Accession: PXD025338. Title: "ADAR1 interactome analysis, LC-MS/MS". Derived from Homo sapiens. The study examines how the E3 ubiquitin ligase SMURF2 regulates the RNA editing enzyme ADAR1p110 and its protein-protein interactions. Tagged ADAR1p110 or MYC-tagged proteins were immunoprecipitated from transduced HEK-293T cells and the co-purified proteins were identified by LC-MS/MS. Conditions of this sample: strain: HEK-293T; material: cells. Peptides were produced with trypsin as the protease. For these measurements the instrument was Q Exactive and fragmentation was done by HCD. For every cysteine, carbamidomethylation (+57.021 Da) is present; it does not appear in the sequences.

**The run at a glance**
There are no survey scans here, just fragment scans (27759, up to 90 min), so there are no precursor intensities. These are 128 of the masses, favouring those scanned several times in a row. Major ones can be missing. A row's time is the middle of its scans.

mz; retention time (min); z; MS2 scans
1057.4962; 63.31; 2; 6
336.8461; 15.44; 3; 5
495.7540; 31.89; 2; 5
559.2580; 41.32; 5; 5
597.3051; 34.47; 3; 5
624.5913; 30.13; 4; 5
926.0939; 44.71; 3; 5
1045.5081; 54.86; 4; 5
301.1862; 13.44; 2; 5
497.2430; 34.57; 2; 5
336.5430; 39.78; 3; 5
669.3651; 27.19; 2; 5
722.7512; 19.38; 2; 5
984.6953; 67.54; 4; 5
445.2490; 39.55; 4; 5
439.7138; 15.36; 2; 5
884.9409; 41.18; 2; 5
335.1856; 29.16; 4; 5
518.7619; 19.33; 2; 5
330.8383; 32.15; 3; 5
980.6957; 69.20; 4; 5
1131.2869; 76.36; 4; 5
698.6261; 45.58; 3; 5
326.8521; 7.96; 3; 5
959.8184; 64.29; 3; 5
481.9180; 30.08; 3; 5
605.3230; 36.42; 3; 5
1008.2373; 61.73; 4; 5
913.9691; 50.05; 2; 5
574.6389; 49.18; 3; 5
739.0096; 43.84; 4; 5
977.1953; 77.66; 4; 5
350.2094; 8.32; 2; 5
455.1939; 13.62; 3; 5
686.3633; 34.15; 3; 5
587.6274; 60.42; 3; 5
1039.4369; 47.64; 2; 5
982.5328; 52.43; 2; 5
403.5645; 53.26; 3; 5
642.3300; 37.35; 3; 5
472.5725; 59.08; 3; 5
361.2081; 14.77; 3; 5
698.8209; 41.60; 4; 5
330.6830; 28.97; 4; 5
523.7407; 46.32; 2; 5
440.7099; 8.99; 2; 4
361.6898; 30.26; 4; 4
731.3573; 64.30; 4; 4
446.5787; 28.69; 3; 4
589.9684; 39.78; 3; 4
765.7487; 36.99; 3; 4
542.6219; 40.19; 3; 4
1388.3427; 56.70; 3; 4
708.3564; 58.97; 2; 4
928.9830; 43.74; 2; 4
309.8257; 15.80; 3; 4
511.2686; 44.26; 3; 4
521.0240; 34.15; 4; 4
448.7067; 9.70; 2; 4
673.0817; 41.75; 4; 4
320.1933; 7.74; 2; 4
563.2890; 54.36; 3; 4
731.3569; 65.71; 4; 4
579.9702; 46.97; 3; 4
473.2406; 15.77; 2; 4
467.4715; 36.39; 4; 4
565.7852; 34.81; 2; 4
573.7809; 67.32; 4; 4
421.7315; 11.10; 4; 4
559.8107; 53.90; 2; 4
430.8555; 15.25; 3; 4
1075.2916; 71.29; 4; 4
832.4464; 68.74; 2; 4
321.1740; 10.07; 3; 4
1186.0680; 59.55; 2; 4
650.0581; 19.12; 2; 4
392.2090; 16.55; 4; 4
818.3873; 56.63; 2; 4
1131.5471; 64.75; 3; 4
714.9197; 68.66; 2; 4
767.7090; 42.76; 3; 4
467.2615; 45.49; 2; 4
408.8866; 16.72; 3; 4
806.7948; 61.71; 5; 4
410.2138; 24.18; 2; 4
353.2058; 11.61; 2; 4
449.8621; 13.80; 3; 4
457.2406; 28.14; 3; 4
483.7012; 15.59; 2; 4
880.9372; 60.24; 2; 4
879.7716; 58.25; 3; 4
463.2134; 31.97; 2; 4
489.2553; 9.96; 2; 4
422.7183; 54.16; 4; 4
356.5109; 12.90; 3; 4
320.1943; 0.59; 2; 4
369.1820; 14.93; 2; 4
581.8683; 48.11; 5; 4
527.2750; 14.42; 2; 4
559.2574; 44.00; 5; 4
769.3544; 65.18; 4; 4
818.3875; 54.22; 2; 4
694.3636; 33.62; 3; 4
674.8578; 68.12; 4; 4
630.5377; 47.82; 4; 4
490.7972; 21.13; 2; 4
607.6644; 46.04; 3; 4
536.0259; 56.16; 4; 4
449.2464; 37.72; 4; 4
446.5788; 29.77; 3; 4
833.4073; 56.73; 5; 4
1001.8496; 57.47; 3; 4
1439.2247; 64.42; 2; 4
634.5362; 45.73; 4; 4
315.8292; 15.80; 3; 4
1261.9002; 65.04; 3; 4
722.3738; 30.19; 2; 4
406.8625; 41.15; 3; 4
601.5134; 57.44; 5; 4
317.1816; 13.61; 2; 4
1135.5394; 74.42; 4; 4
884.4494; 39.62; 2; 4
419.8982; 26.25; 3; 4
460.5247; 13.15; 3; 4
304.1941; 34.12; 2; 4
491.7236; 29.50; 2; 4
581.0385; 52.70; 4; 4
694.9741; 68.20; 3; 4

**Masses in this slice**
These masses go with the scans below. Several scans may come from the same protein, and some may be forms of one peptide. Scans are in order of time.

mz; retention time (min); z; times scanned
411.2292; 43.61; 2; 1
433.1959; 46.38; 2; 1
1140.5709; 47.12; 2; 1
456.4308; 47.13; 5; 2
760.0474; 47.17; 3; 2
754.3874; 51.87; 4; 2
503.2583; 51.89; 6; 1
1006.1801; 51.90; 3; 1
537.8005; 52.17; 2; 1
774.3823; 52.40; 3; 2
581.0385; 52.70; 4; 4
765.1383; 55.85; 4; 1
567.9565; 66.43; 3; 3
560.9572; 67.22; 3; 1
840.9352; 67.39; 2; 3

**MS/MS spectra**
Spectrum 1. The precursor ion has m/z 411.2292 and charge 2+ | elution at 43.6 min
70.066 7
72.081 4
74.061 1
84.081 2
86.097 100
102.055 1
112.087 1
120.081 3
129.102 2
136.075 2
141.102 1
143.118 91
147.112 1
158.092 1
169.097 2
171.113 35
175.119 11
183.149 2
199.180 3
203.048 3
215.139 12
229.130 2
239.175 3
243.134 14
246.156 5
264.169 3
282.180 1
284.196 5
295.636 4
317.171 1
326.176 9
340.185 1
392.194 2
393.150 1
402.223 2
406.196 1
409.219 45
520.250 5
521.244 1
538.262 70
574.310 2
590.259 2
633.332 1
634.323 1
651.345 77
Marked peaks:
m/z 175.119: y(1) +R
m/z 246.156: y(2) +A
m/z 409.219: y(3) +Y
m/z 538.262: y(4) +E
m/z 651.345: y(5) +L
m/z 326.176: y(5)++
m/z 171.113: b(2) +GL
m/z 284.196: b(3) +L
m/z 158.092: y(1)-NH3
m/z 229.130: y(2)-NH3
m/z 392.194: y(3)-NH3
m/z 520.250: y(4)-H2O
m/z 633.332: y(5)-H2O
m/z 634.323: y(5)-NH3
m/z 317.171: y(5)-H2O++
m/z 143.118: a(2)
m/z 402.223: p-H2O++
m/z 215.139: internal LE-CO
m/z 243.134: internal LE
m/z 406.196: internal LEY
m/z 86.097: immonium L/I
m/z 102.055: immonium E
m/z 112.087: immonium R-NH3
m/z 136.075: immonium Y
Hits:
#1 GLLEYAR | very strong

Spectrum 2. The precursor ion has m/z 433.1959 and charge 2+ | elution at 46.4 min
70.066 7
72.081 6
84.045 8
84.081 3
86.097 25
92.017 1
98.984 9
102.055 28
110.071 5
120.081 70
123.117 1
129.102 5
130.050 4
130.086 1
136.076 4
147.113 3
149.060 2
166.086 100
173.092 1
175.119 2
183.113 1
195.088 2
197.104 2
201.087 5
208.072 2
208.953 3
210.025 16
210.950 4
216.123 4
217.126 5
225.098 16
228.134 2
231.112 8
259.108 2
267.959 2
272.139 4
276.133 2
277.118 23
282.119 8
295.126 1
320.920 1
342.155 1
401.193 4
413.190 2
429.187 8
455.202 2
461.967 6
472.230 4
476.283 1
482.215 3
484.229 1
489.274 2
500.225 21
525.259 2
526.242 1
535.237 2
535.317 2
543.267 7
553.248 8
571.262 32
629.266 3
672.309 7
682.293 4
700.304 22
Marked peaks:
m/z 166.086: y(1) +F
m/z 295.126: y(2) +E
m/z 225.098: b(2) +SH
m/z 282.119: b(3) +G
m/z 429.187: b(4) +F
m/z 500.225: b(5) +A
m/z 571.262: b(6) +A
m/z 700.304: b(7) +E
m/z 277.118: y(2)-H2O
m/z 482.215: b(5)-H2O
m/z 553.248: b(6)-H2O
m/z 682.293: b(7)-H2O
m/z 197.104: a(2)
m/z 401.193: a(4)
m/z 472.230: a(5)
m/z 543.267: a(6)
m/z 672.309: a(7)
m/z 173.092: internal AE-CO
m/z 195.088: internal HG
m/z 201.087: internal AE
m/z 276.133: internal GFA
m/z 342.155: internal HGF
m/z 413.190: internal HGFA
m/z 84.045: immonium E-H2O
m/z 102.055: immonium E
m/z 110.071: immonium H
m/z 120.081: immonium F
Hits:
#1 SHGFAAEF | very strong

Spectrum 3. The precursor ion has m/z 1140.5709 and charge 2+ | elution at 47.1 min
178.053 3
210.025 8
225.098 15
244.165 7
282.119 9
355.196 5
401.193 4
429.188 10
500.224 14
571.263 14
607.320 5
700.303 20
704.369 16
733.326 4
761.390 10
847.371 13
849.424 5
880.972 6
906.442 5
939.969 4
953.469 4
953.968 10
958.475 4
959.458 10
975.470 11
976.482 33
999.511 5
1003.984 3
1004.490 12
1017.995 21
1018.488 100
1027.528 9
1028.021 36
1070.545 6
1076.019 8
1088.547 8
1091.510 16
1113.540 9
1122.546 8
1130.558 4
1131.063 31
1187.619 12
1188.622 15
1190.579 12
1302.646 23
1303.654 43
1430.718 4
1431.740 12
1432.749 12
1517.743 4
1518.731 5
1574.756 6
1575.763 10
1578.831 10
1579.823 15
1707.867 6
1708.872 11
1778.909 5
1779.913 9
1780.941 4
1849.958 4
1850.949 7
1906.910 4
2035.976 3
Marked peaks:
m/z 244.165: y(2) +PK
m/z 607.320: y(5) +PHE
m/z 704.369: y(6) +P
m/z 761.390: y(7) +G
m/z 976.482: y(9) +QS
m/z 1091.510: y(10) +D
m/z 1190.579: y(11) +V
m/z 1303.654: y(12) +L
m/z 1431.740: y(13) +K
m/z 1578.831: y(14) +F
m/z 1707.867: y(15) +E
m/z 1778.909: y(16) +A
m/z 1849.958: y(17) +A
m/z 1027.528: y(19)++ +GF
m/z 225.098: b(2) +SH
m/z 282.119: b(3) +G
m/z 429.188: b(4) +F
m/z 500.224: b(5) +A
m/z 571.263: b(6) +A
m/z 700.303: b(7) +E
m/z 847.371: b(8) +F
m/z 975.470: b(9) +K
m/z 1088.547: b(10) +L
m/z 1187.619: b(11) +V
m/z 1302.646: b(12) +D
m/z 1430.718: b(13) +Q
m/z 1517.743: b(14) +S
m/z 1574.756: b(15) +G
m/z 953.469: b(18)++ +PPH
m/z 1017.995: b(19)++ +E
m/z 355.196: y(3)-H2O
m/z 958.475: y(9)-H2O
m/z 959.458: y(9)-NH3
m/z 1070.545: b(10)-H2O
m/z 401.193: a(4)
m/z 1130.558: p-H2O++
m/z 1131.063: p-NH3++
m/z 953.968: b(18)++ iso1
m/z 1018.488: b(19)++ iso1
m/z 1028.021: y(19)++ iso1
m/z 1188.622: b(11) iso1
m/z 1432.749: y(13) iso1
m/z 1575.763: b(15) iso1
m/z 1579.823: y(14) iso1
m/z 1708.872: y(15) iso1
m/z 1779.913: y(16) iso1
m/z 1850.949: y(17) iso1
Hits:
#1 SHGFAAEFKLVDQSGPPHEPK with an M+2 precursor | very strong

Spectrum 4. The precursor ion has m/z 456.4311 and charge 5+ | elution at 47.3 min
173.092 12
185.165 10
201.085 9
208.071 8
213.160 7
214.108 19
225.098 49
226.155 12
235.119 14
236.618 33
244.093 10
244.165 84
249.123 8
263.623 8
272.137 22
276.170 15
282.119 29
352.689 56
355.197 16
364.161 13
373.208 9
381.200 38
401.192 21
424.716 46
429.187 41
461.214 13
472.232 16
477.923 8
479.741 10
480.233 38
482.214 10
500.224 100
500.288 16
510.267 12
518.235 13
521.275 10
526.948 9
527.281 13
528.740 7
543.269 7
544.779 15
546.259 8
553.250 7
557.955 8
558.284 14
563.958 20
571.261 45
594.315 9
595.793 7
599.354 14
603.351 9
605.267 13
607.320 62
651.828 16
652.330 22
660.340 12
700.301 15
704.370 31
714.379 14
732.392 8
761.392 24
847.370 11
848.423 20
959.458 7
Relative to scan 2, the neutral mass is about 1412.74 Da heavier. Shared peaks include scan 2's b(2), b(3), b(4), b(5), b(6) and b(7).
Marked peaks:
m/z 244.165: y(2) +PK
m/z 373.208: y(3) +E
m/z 510.267: y(4) +H
m/z 607.320: y(5) +P
m/z 704.370: y(6) +P
m/z 352.689: y(6)++
m/z 761.392: y(7) +G
m/z 381.200: y(7)++
m/z 848.423: y(8) +S
m/z 424.716: y(8)++
m/z 546.259: y(10)++ +DQ
m/z 595.793: y(11)++ +V
m/z 652.330: y(12)++ +L
m/z 477.923: y(13)+++ +K
m/z 526.948: y(14)+++ +F
m/z 225.098: b(2) +SH
m/z 282.119: b(3) +G
m/z 429.187: b(4) +F
m/z 500.224: b(5) +A
m/z 571.261: b(6) +A
m/z 700.301: b(7) +E
m/z 847.370: b(8) +F
m/z 544.779: b(10)++ +KL
m/z 594.315: b(11)++ +V
m/z 651.828: b(12)++ +D
m/z 226.155: y(2)-H2O
m/z 355.197: y(3)-H2O
m/z 959.458: y(9)-NH3
m/z 479.741: y(9)-H2O++
m/z 480.233: y(9)-NH3++
m/z 482.214: b(5)-H2O
m/z 553.250: b(6)-H2O
m/z 401.192: a(4)
m/z 472.232: a(5)
m/z 543.269: a(6)
m/z 185.165: internal LV-CO
m/z 213.160: internal LV
m/z 235.119: internal PH
m/z 244.093: internal DQ
m/z 276.170: internal FK
m/z 364.161: internal PHE
m/z 461.214: internal PPHE
m/z 527.281: y(14)+++ iso1
Hits:
#1 SHGFAAEFKLVDQSGPPHEPK | very strong

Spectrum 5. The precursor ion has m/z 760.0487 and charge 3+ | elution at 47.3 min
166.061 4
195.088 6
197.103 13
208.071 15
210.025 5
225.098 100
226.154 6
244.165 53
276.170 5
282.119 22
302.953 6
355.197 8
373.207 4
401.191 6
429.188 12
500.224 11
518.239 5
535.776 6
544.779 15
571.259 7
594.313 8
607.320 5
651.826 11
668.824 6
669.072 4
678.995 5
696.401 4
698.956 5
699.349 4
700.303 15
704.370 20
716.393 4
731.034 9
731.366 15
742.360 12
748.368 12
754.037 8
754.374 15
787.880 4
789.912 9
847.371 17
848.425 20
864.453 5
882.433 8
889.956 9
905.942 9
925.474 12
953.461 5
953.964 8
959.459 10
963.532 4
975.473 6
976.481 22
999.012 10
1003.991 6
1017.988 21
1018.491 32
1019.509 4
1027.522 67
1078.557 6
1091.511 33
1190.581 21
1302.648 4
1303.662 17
Same neutral mass as scan 4, in a different charge state and at about the same time. Shared peaks include scan 4's b(10)++, b(11)++, b(12)++, y(2), y(3), y(5), y(6) and y(8).
Marked peaks:
m/z 244.165: y(2) +PK
m/z 373.207: y(3) +E
m/z 607.320: y(5) +PH
m/z 704.370: y(6) +P
m/z 848.425: y(8) +SG
m/z 976.481: y(9) +Q
m/z 1091.511: y(10) +D
m/z 1190.581: y(11) +V
m/z 1303.662: y(12) +L
m/z 789.912: y(14)++ +FK
m/z 889.956: y(16)++ +AE
m/z 925.474: y(17)++ +A
m/z 999.012: y(18)++ +F
m/z 1027.522: y(19)++ +G
m/z 731.034: y(20)+++ +H
m/z 225.098: b(2) +SH
m/z 282.119: b(3) +G
m/z 429.188: b(4) +F
m/z 500.224: b(5) +A
m/z 571.259: b(6) +A
m/z 700.303: b(7) +E
m/z 847.371: b(8) +F
m/z 975.473: b(9) +K
m/z 544.779: b(10)++ +L
m/z 594.313: b(11)++ +V
m/z 1302.648: b(12) +D
m/z 651.826: b(12)++
m/z 787.880: b(15)++ +QSG
m/z 953.461: b(18)++ +PPH
m/z 1017.988: b(19)++ +E
m/z 226.154: y(2)-H2O
m/z 355.197: y(3)-H2O
m/z 959.459: y(9)-NH3
m/z 535.776: b(10)-H2O++
m/z 197.103: a(2)
m/z 401.191: a(4)
m/z 754.037: p-H2O+++
m/z 754.374: p-NH3+++
m/z 195.088: internal HG
m/z 276.170: internal FK
m/z 731.366: y(20)+++ iso1
m/z 953.964: b(18)++ iso1
m/z 1018.491: b(19)++ iso1
Hits:
#1 SHGFAAEFKLVDQSGPPHEPK | very strong

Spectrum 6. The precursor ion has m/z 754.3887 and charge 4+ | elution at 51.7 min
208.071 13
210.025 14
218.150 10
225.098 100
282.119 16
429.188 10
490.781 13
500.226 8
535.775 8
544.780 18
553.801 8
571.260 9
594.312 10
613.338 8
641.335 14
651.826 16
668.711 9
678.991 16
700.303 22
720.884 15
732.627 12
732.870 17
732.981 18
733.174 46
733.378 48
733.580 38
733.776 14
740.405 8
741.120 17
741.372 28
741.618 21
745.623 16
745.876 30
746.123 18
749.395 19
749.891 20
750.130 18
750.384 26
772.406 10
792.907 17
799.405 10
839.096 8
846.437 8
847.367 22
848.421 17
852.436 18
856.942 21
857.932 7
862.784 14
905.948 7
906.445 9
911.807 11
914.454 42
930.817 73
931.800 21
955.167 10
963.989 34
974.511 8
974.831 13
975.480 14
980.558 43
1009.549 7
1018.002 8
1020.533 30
Compared with scan 5, this peptide measures about 736.40 Da heavier. Recurring here: that scan's b(5), b(6), b(7), b(8), b(9), b(10)++, b(11)++ and b(12)++. Shifted by that mass: scan 5's y(2) to 980.558 (y(8) here).
Marked peaks:
m/z 218.150: y(2) +AK
m/z 980.558: y(8)
m/z 490.781: y(8)++
m/z 720.884: y(12)++
m/z 749.395: y(13)++ +G
m/z 792.907: y(14)++ +S
m/z 856.942: y(15)++ +Q
m/z 914.454: y(16)++ +D
m/z 963.989: y(17)++ +V
m/z 1020.533: y(18)++ +L
m/z 772.406: y(20)+++ +FK
m/z 839.096: y(22)+++ +AE
m/z 862.784: y(23)+++ +A
m/z 911.807: y(24)+++ +F
m/z 930.817: y(25)+++ +G
m/z 732.627: y(26)++++ +H
m/z 225.098: b(2) +SH
m/z 282.119: b(3) +G
m/z 429.188: b(4) +F
m/z 500.226: b(5) +A
m/z 571.260: b(6) +A
m/z 700.303: b(7) +E
m/z 847.367: b(8) +F
m/z 975.480: b(9) +K
m/z 544.780: b(10)++ +L
m/z 594.312: b(11)++ +V
m/z 651.826: b(12)++ +D
m/z 678.991: b(19)+++
m/z 848.421: y(15)-NH3++
m/z 905.948: y(16)-NH3++
m/z 535.775: b(10)-H2O++
m/z 749.891: p-H2O++++
m/z 750.130: p-NH3++++
m/z 750.384: p-NH3++++ iso1
m/z 906.445: y(16)-NH3++ iso1
Hits:
#1 SHGFAAEFKLVDQSGPPHEPKFVYQAK | strong

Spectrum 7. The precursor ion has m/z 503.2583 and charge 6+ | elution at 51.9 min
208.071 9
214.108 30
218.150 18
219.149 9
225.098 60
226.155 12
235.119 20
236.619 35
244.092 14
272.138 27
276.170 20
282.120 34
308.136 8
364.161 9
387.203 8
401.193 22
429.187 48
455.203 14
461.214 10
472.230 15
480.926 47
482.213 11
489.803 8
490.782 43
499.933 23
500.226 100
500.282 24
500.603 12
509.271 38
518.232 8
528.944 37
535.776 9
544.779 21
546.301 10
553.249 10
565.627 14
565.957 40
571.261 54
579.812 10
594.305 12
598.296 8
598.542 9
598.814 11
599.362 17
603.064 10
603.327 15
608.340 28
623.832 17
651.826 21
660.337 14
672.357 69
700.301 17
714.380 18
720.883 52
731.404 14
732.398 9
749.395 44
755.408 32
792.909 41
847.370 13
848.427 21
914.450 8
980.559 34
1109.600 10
The same neutral mass as scan 6, at another charge and at about the same time. The peaks in common include that scan's b(12)++, y(2), y(8), y(8)++, y(12)++, y(13)++, y(14)++ and y(16)++.
Marked peaks:
m/z 218.150: y(2) +AK
m/z 509.271: y(4) +YQ
m/z 608.340: y(5) +V
m/z 755.408: y(6) +F
m/z 980.559: y(8) +PK
m/z 490.782: y(8)++
m/z 1109.600: y(9) +E
m/z 623.832: y(10)++ +H
m/z 672.357: y(11)++ +P
m/z 720.883: y(12)++ +P
m/z 480.926: y(12)+++
m/z 749.395: y(13)++ +G
m/z 499.933: y(13)+++
m/z 792.909: y(14)++ +S
m/z 528.944: y(14)+++
m/z 914.450: y(16)++ +DQ
m/z 225.098: b(2) +SH
m/z 282.120: b(3) +G
m/z 429.187: b(4) +F
m/z 500.226: b(5) +A
m/z 571.261: b(6) +A
m/z 700.301: b(7) +E
m/z 847.370: b(8) +F
m/z 544.779: b(10)++ +KL
m/z 651.826: b(12)++ +VD
m/z 546.301: y(9)-H2O++
m/z 848.427: y(15)-NH3++
m/z 482.213: b(5)-H2O
m/z 553.249: b(6)-H2O
m/z 535.776: b(10)-H2O++
m/z 401.193: a(4)
m/z 472.230: a(5)
m/z 226.155: internal PK
m/z 235.119: internal PH
m/z 244.092: internal DQ
m/z 276.170: internal FK
m/z 364.161: internal PHE
m/z 461.214: internal PPHE
Hits:
#1 SHGFAAEFKLVDQSGPPHEPKFVYQAK | very strong

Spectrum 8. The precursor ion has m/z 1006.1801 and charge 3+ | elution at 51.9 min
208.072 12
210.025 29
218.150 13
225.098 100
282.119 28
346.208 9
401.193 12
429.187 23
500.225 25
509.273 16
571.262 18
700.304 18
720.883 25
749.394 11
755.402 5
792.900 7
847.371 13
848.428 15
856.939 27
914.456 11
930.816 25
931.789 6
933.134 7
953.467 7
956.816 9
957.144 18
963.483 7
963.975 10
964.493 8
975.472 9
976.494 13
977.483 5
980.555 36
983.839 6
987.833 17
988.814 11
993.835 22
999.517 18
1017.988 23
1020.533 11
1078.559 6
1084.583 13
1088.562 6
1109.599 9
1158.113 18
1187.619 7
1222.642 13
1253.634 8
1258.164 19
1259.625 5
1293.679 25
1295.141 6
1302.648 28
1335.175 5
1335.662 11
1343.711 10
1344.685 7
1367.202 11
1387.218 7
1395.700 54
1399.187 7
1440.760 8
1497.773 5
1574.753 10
Marked peaks:
m/z 218.150: y(2) +AK
m/z 346.208: y(3) +Q
m/z 509.273: y(4) +Y
m/z 755.402: y(6) +FV
m/z 980.555: y(8) +PK
m/z 1109.599: y(9) +E
m/z 1343.711: y(11) +PH
m/z 1440.760: y(12) +P
m/z 720.883: y(12)++
m/z 1497.773: y(13) +G
m/z 749.394: y(13)++
m/z 856.939: y(15)++ +QS
m/z 914.456: y(16)++ +D
m/z 1020.533: y(18)++ +LV
m/z 1084.583: y(19)++ +K
m/z 1158.113: y(20)++ +F
m/z 1222.642: y(21)++ +E
m/z 1258.164: y(22)++ +A
m/z 1293.679: y(23)++ +A
m/z 1367.202: y(24)++ +F
m/z 1395.700: y(25)++ +G
m/z 930.816: y(25)+++
m/z 976.494: y(26)+++ +H
m/z 225.098: b(2) +SH
m/z 282.119: b(3) +G
m/z 429.187: b(4) +F
m/z 500.225: b(5) +A
m/z 571.262: b(6) +A
m/z 700.304: b(7) +E
m/z 847.371: b(8) +F
m/z 975.472: b(9) +K
m/z 1088.562: b(10) +L
m/z 1187.619: b(11) +V
m/z 1302.648: b(12) +D
m/z 1574.753: b(15) +QSG
m/z 953.467: b(18)++ +PPH
m/z 1017.988: b(19)++ +E
m/z 1253.634: b(23)++
m/z 1335.175: b(24)++ +Y
m/z 1399.187: b(25)++ +Q
m/z 848.428: y(15)-NH3++
m/z 1387.218: y(25)-NH3++
m/z 401.193: a(4)
m/z 999.517: p-H2O+++
Hits:
#1 SHGFAAEFKLVDQSGPPHEPKFVYQAK with an M+2 precursor | very strong

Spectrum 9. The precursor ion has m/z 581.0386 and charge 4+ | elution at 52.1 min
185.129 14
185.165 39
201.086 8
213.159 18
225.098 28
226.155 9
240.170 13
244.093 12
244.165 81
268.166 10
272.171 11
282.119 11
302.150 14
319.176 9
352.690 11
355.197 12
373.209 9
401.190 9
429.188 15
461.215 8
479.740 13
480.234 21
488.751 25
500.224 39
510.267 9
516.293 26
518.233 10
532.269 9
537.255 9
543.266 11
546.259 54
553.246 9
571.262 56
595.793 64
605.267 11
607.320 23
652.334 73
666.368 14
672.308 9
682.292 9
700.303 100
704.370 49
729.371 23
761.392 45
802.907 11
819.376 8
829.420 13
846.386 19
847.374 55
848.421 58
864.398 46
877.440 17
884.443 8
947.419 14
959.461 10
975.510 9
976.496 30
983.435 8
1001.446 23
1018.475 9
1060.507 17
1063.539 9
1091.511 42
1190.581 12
Against scan 5, the neutral mass is about 43.00 Da heavier. The peaks in common include scan 5's b(8), y(2), y(3), y(5), y(6), y(8), y(10) and y(11). Moved by the same mass: scan 5's b(9) to 1018.475.
Marked peaks:
m/z 244.165: y(2) +PK
m/z 373.209: y(3) +E
m/z 510.267: y(4) +H
m/z 607.320: y(5) +P
m/z 704.370: y(6) +P
m/z 352.690: y(6)++
m/z 761.392: y(7) +G
m/z 848.421: y(8) +S
m/z 488.751: y(9)++ +Q
m/z 1091.511: y(10) +D
m/z 546.259: y(10)++
m/z 1190.581: y(11) +V
m/z 595.793: y(11)++
m/z 652.334: y(12)++ +L
m/z 225.098: b(2) +SH
m/z 282.119: b(3) +G
m/z 429.188: b(4) +F
m/z 500.224: b(5) +A
m/z 571.262: b(6) +A
m/z 700.303: b(7) +E
m/z 847.374: b(8) +F
m/z 1018.475: b(9) +K(carb)
m/z 226.155: y(2)-H2O
m/z 355.197: y(3)-H2O
m/z 959.461: y(9)-NH3
m/z 479.740: y(9)-H2O++
m/z 480.234: y(9)-NH3++
m/z 537.255: y(10)-H2O++
m/z 729.371: y(13)-NH3++
m/z 802.907: y(14)-NH3++
m/z 553.246: b(6)-H2O
m/z 682.292: b(7)-H2O
m/z 1001.446: b(9)-NH3
m/z 401.190: a(4)
m/z 543.266: a(6)
m/z 672.308: a(7)
m/z 819.376: a(8)
m/z 185.165: internal LV-CO
m/z 201.086: internal AE
m/z 213.159: internal LV
m/z 244.093: internal DQ
m/z 319.176: internal FK(carb)
m/z 461.215: internal PPHE
Hits:
#1 SHGFAAEFK(carb)LVDQSGPPHEPK | strong

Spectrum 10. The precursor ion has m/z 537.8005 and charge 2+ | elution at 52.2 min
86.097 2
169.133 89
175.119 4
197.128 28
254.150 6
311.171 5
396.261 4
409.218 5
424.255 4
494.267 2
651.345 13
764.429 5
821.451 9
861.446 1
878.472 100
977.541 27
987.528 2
Against scan 1, the neutral mass is about 253.14 Da heavier. The peaks in common include scan 1's y(1), y(3) and y(5). Moved by the same mass: scan 1's b(2) to 424.255 (b(5) here).
Marked peaks:
m/z 175.119: y(1) +R
m/z 409.218: y(3) +YA
m/z 651.345: y(5) +LE
m/z 764.429: y(6) +L
m/z 821.451: y(7) +G
m/z 878.472: y(8) +G
m/z 977.541: y(9) +V
m/z 197.128: b(2) +PV
m/z 254.150: b(3) +G
m/z 311.171: b(4) +G
m/z 424.255: b(5) +L
m/z 861.446: y(8)-NH3
m/z 169.133: a(2)
m/z 396.261: a(5)
m/z 86.097: immonium L/I
Hits:
#1 PVGGLLEYAR | very strong

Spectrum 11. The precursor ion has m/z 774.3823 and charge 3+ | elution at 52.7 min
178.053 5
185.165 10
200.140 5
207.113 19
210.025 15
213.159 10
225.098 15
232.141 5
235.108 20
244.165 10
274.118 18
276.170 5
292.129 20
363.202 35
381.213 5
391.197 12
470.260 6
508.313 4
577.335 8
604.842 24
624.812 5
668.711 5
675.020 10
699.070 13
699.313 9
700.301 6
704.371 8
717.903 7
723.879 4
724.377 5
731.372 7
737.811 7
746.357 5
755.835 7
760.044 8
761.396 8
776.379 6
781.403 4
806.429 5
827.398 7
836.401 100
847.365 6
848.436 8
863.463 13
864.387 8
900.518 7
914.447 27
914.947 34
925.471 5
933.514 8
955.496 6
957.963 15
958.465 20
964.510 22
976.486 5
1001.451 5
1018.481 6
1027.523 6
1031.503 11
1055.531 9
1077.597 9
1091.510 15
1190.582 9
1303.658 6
Same neutral mass as scan 9, in a different charge state. Shared peaks include scan 9's b(8), b(9), y(2), y(6), y(7), y(8), y(10) and y(11).
Marked peaks:
m/z 244.165: y(2) +PK
m/z 704.371: y(6)
m/z 761.396: y(7) +G
m/z 848.436: y(8) +S
m/z 976.486: y(9) +Q
m/z 1091.510: y(10) +D
m/z 1190.582: y(11) +V
m/z 1303.658: y(12) +L
m/z 225.098: b(2) +SH
m/z 700.301: b(7)
m/z 847.365: b(8) +F
m/z 1018.481: b(9) +K(carb)
m/z 958.465: y(9)-H2O
m/z 1001.451: b(9)-NH3
Hits:
#1 SHGFAAEFK(carb)LVDQSGPPHEPK | strong

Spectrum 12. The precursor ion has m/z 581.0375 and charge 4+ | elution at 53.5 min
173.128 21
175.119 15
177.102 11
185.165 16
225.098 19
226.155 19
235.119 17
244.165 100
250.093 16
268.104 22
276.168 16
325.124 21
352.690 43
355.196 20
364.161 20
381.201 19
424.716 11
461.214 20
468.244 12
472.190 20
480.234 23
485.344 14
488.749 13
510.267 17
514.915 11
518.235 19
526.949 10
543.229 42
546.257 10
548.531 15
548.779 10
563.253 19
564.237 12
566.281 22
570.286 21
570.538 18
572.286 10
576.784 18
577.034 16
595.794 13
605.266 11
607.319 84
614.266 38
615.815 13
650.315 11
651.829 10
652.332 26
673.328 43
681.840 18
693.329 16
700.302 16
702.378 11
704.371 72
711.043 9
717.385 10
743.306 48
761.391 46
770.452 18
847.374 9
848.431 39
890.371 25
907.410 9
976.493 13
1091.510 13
Same neutral mass as scan 11, in a different charge state. A modification may sit on another residue here, which would move the fragments between the two sites. Recurring here: that scan's y(2), y(6), y(7), y(8), y(9) and y(10).
Marked peaks:
m/z 244.165: y(2) +PK
m/z 510.267: y(4) +HE
m/z 607.319: y(5) +P
m/z 704.371: y(6) +P
m/z 352.690: y(6)++
m/z 761.391: y(7) +G
m/z 381.201: y(7)++
m/z 848.431: y(8) +S
m/z 424.716: y(8)++
m/z 976.493: y(9) +Q
m/z 488.749: y(9)++
m/z 1091.510: y(10) +D
m/z 546.257: y(10)++
m/z 595.794: y(11)++ +V
m/z 652.332: y(12)++ +L
m/z 526.949: y(14)+++ +FK
m/z 548.531: y(20)++++
m/z 268.104: b(2) +(carb)-SH
m/z 325.124: b(3) +G
m/z 472.190: b(4) +F
m/z 543.229: b(5) +A
m/z 614.266: b(6) +A
m/z 743.306: b(7) +E
m/z 890.371: b(8) +F
m/z 566.281: b(10)++ +KL
m/z 615.815: b(11)++ +V
m/z 673.328: b(12)++ +D
m/z 650.315: b(18)+++
m/z 693.329: b(19)+++ +E
m/z 226.155: y(2)-H2O
m/z 355.196: y(3)-H2O
m/z 480.234: y(9)-NH3++
m/z 250.093: b(2)-H2O
m/z 576.784: p-NH3++++
m/z 235.119: internal PH
m/z 276.168: internal FK
m/z 364.161: internal PHE
m/z 461.214: internal PPHE
m/z 548.779: y(20)++++ iso1
m/z 577.034: p-NH3++++ iso1
Hits:
#1 (carb)-SHGFAAEFKLVDQSGPPHEPK | strong

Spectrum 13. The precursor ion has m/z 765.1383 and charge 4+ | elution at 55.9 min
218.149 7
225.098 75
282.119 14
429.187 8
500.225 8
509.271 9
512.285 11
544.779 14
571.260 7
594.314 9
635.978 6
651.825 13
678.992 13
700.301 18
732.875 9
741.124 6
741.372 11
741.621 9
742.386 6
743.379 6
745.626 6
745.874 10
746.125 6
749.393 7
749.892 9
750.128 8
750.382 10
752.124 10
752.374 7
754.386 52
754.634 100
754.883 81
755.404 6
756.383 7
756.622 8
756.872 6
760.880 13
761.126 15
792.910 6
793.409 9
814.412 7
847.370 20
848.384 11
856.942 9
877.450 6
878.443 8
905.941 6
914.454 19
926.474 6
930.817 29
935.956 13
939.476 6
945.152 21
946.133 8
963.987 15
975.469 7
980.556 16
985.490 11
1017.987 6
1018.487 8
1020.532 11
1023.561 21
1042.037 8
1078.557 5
Relative to scan 6, the neutral mass is about 43.00 Da heavier. Shared peaks include scan 6's b(7), b(8), b(9), b(10)++, b(11)++, b(12)++, b(19)+++ and y(2). Moved by the same mass, divided by the ion's charge: scan 6's y(8) to 1023.561, y(8)++ to 512.285, y(12)++ to 742.386, y(14)++ to 814.412, y(15)++ to 878.443.
Marked peaks:
m/z 218.149: y(2) +AK
m/z 509.271: y(4) +YQ
m/z 755.404: y(6) +FV
m/z 1023.561: y(8) +PK(carb)
m/z 512.285: y(8)++
m/z 742.386: y(12)++
m/z 814.412: y(14)++ +SG
m/z 878.443: y(15)++ +Q
m/z 935.956: y(16)++ +D
m/z 985.490: y(17)++ +V
m/z 1042.037: y(18)++ +L
m/z 945.152: y(25)+++
m/z 743.379: y(26)++++ +H
m/z 225.098: b(2) +SH
m/z 282.119: b(3) +G
m/z 429.187: b(4) +F
m/z 500.225: b(5) +A
m/z 571.260: b(6) +A
m/z 700.301: b(7) +E
m/z 847.370: b(8) +F
m/z 975.469: b(9) +K
m/z 544.779: b(10)++ +L
m/z 594.314: b(11)++ +V
m/z 651.825: b(12)++ +D
m/z 635.978: b(18)+++
m/z 1017.987: b(19)++ +E
m/z 678.992: b(19)+++
m/z 760.880: p-NH3++++
m/z 761.126: p-NH3++++ iso1
m/z 1018.487: b(19)++ iso1
Hits:
#1 SHGFAAEFKLVDQSGPPHEPK(carb)FVYQAK | strong

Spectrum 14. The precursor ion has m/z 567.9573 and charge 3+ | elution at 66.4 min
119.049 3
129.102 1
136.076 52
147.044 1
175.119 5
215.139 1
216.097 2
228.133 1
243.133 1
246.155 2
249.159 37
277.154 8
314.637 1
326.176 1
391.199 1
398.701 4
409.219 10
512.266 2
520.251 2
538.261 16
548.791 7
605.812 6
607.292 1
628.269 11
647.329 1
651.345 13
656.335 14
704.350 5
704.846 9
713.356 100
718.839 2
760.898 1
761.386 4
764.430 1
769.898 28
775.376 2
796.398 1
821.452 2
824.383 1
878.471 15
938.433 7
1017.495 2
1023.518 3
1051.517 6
Marked peaks: nothing assigned
Hits: unassigned

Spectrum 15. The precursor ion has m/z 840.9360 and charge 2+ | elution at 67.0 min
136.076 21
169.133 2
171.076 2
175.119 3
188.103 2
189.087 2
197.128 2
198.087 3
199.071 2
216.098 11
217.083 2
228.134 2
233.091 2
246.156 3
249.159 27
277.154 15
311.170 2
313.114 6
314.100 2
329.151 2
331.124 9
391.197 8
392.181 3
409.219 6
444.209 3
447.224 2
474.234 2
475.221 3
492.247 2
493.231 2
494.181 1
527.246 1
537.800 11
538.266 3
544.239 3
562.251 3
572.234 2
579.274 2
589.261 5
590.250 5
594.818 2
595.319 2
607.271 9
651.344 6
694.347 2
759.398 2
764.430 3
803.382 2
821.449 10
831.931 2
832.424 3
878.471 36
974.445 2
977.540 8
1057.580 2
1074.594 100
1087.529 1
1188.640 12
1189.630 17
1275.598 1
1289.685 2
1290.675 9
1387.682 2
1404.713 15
Relative to scan 10, the neutral mass is about 606.27 Da heavier. Recurring here: that scan's y(1), y(3), y(5), y(6), y(7), y(8) and y(9).
Marked peaks:
m/z 175.119: y(1) +R
m/z 246.156: y(2) +A
m/z 409.219: y(3) +Y
m/z 538.266: y(4) +E
m/z 651.344: y(5) +L
m/z 764.430: y(6) +L
m/z 821.449: y(7) +G
m/z 878.471: y(8) +G
m/z 977.540: y(9) +V
m/z 1074.594: y(10) +P
m/z 537.800: y(10)++
m/z 1189.630: y(11) +N(deam)
m/z 595.319: y(11)++
m/z 1290.675: y(12) +T
m/z 1404.713: y(13) +N
m/z 759.398: y(14)++ +L
m/z 277.154: b(2) +YL
m/z 391.197: b(3) +N
m/z 492.247: b(4) +T
m/z 607.271: b(5) +N(deam)
m/z 1387.682: y(13)-NH3
m/z 694.347: y(13)-NH3++
m/z 474.234: b(4)-H2O
m/z 475.221: b(4)-NH3
m/z 589.261: b(5)-H2O
m/z 590.250: b(5)-NH3
m/z 249.159: a(2)
m/z 579.274: a(5)
m/z 831.931: p-H2O++
m/z 832.424: p-NH3++
m/z 169.133: internal PV-CO
m/z 188.103: internal NT-CO
m/z 189.087: internal TN(deam)-CO
m/z 197.128: internal PV
m/z 198.087: internal NT-H2O
m/z 199.071: internal TN(deam)-H2O
m/z 216.098: internal NT
m/z 217.083: internal TN(deam)
m/z 228.134: internal LN
m/z 311.170: internal PVGG
m/z 313.114: internal NTN(deam)-H2O
m/z 331.124: internal NTN(deam)
m/z 444.209: internal LNTN(deam)
m/z 136.076: immonium Y
Hits:
#1 YLNTN(deam)PVGGLLEYAR | strong
#2 YLN(deam)TNPVGGLLEYAR | very weak
Too few site-determining ions to place the modification firmly.

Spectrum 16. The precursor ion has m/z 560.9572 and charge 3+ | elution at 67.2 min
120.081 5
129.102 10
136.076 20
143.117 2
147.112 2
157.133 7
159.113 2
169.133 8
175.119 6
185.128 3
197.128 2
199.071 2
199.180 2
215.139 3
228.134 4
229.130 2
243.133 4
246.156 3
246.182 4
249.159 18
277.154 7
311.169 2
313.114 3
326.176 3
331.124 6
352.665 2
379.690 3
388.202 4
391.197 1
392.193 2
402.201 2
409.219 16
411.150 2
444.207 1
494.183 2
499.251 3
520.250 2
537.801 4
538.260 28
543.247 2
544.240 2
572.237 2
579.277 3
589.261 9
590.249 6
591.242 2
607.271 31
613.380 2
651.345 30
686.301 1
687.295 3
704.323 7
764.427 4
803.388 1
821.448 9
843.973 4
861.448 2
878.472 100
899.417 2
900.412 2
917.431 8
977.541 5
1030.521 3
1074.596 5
The same neutral mass as scan 15, at another charge and at about the same time. The peaks in common include scan 15's y(4), y(5), y(6), y(7), y(8), y(9), y(10) and y(10)++.
Marked peaks:
m/z 175.119: y(1) +R
m/z 246.156: y(2) +A
m/z 409.219: y(3) +Y
m/z 538.260: y(4) +E
m/z 651.345: y(5) +L
m/z 326.176: y(5)++
m/z 764.427: y(6) +L
m/z 821.448: y(7) +G
m/z 878.472: y(8) +G
m/z 977.541: y(9) +V
m/z 1074.596: y(10) +P
m/z 537.801: y(10)++
m/z 277.154: b(2) +YL
m/z 391.197: b(3) +N
m/z 607.271: b(5) +TN(deam)
m/z 704.323: b(6) +P
m/z 803.388: b(7) +V
m/z 917.431: b(9) +GG
m/z 1030.521: b(10) +L
m/z 229.130: y(2)-NH3
m/z 392.193: y(3)-NH3
m/z 520.250: y(4)-H2O
m/z 861.448: y(8)-NH3
m/z 589.261: b(5)-H2O
m/z 590.249: b(5)-NH3
m/z 687.295: b(6)-NH3
m/z 899.417: b(9)-H2O
m/z 900.412: b(9)-NH3
m/z 249.159: a(2)
m/z 579.277: a(5)
m/z 169.133: internal PV-CO
m/z 197.128: internal PV
m/z 215.139: internal LE-CO
m/z 228.134: internal LN
m/z 243.133: internal LE
m/z 311.169: internal PVGG
m/z 313.114: internal NTN(deam)-H2O
m/z 331.124: internal NTN(deam)
m/z 444.207: internal LNTN(deam)
m/z 136.076: immonium Y
Hits:
#1 YLNTN(deam)PVGGLLEYAR | moderate
#2 YLN(deam)TNPVGGLLEYAR | very weak
Too few site-determining ions to place the modification firmly.

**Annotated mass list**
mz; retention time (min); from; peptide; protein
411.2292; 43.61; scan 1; GLLEYAR; ADAR
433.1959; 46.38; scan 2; SHGFAAEF; ADAR
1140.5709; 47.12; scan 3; SHGFAAEFKLVDQSGPPHEPK with an M+2 precursor; ADAR
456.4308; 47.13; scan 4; SHGFAAEFKLVDQSGPPHEPK; ADAR
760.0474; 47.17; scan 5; SHGFAAEFKLVDQSGPPHEPK; ADAR
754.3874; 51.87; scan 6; SHGFAAEFKLVDQSGPPHEPKFVYQAK; ADAR
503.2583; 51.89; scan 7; SHGFAAEFKLVDQSGPPHEPKFVYQAK; ADAR
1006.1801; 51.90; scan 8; SHGFAAEFKLVDQSGPPHEPKFVYQAK with an M+2 precursor; ADAR
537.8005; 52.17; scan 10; PVGGLLEYAR; ADAR
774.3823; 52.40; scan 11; SHGFAAEFK(carb)LVDQSGPPHEPK; ADAR
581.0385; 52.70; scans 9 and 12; SHGFAAEFK(carb)LVDQSGPPHEPK; ADAR
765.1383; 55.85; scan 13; SHGFAAEFKLVDQSGPPHEPK(carb)FVYQAK; ADAR
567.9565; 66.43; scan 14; unknown; -
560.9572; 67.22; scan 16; YLNTN(deam)PVGGLLEYAR (site uncertain); ADAR
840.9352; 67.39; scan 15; YLNTN(deam)PVGGLLEYAR (site uncertain); ADAR

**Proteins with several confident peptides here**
- Scans 1, 2, 3, 4, 5, 6, 7, 8, 9, 10, 11, 12, 13, 15 and 16: 6 peptides of Double-stranded RNA-specific adenosine deaminase (ADAR, P55265). These scans cover residues 722-763 of its 1226 residues.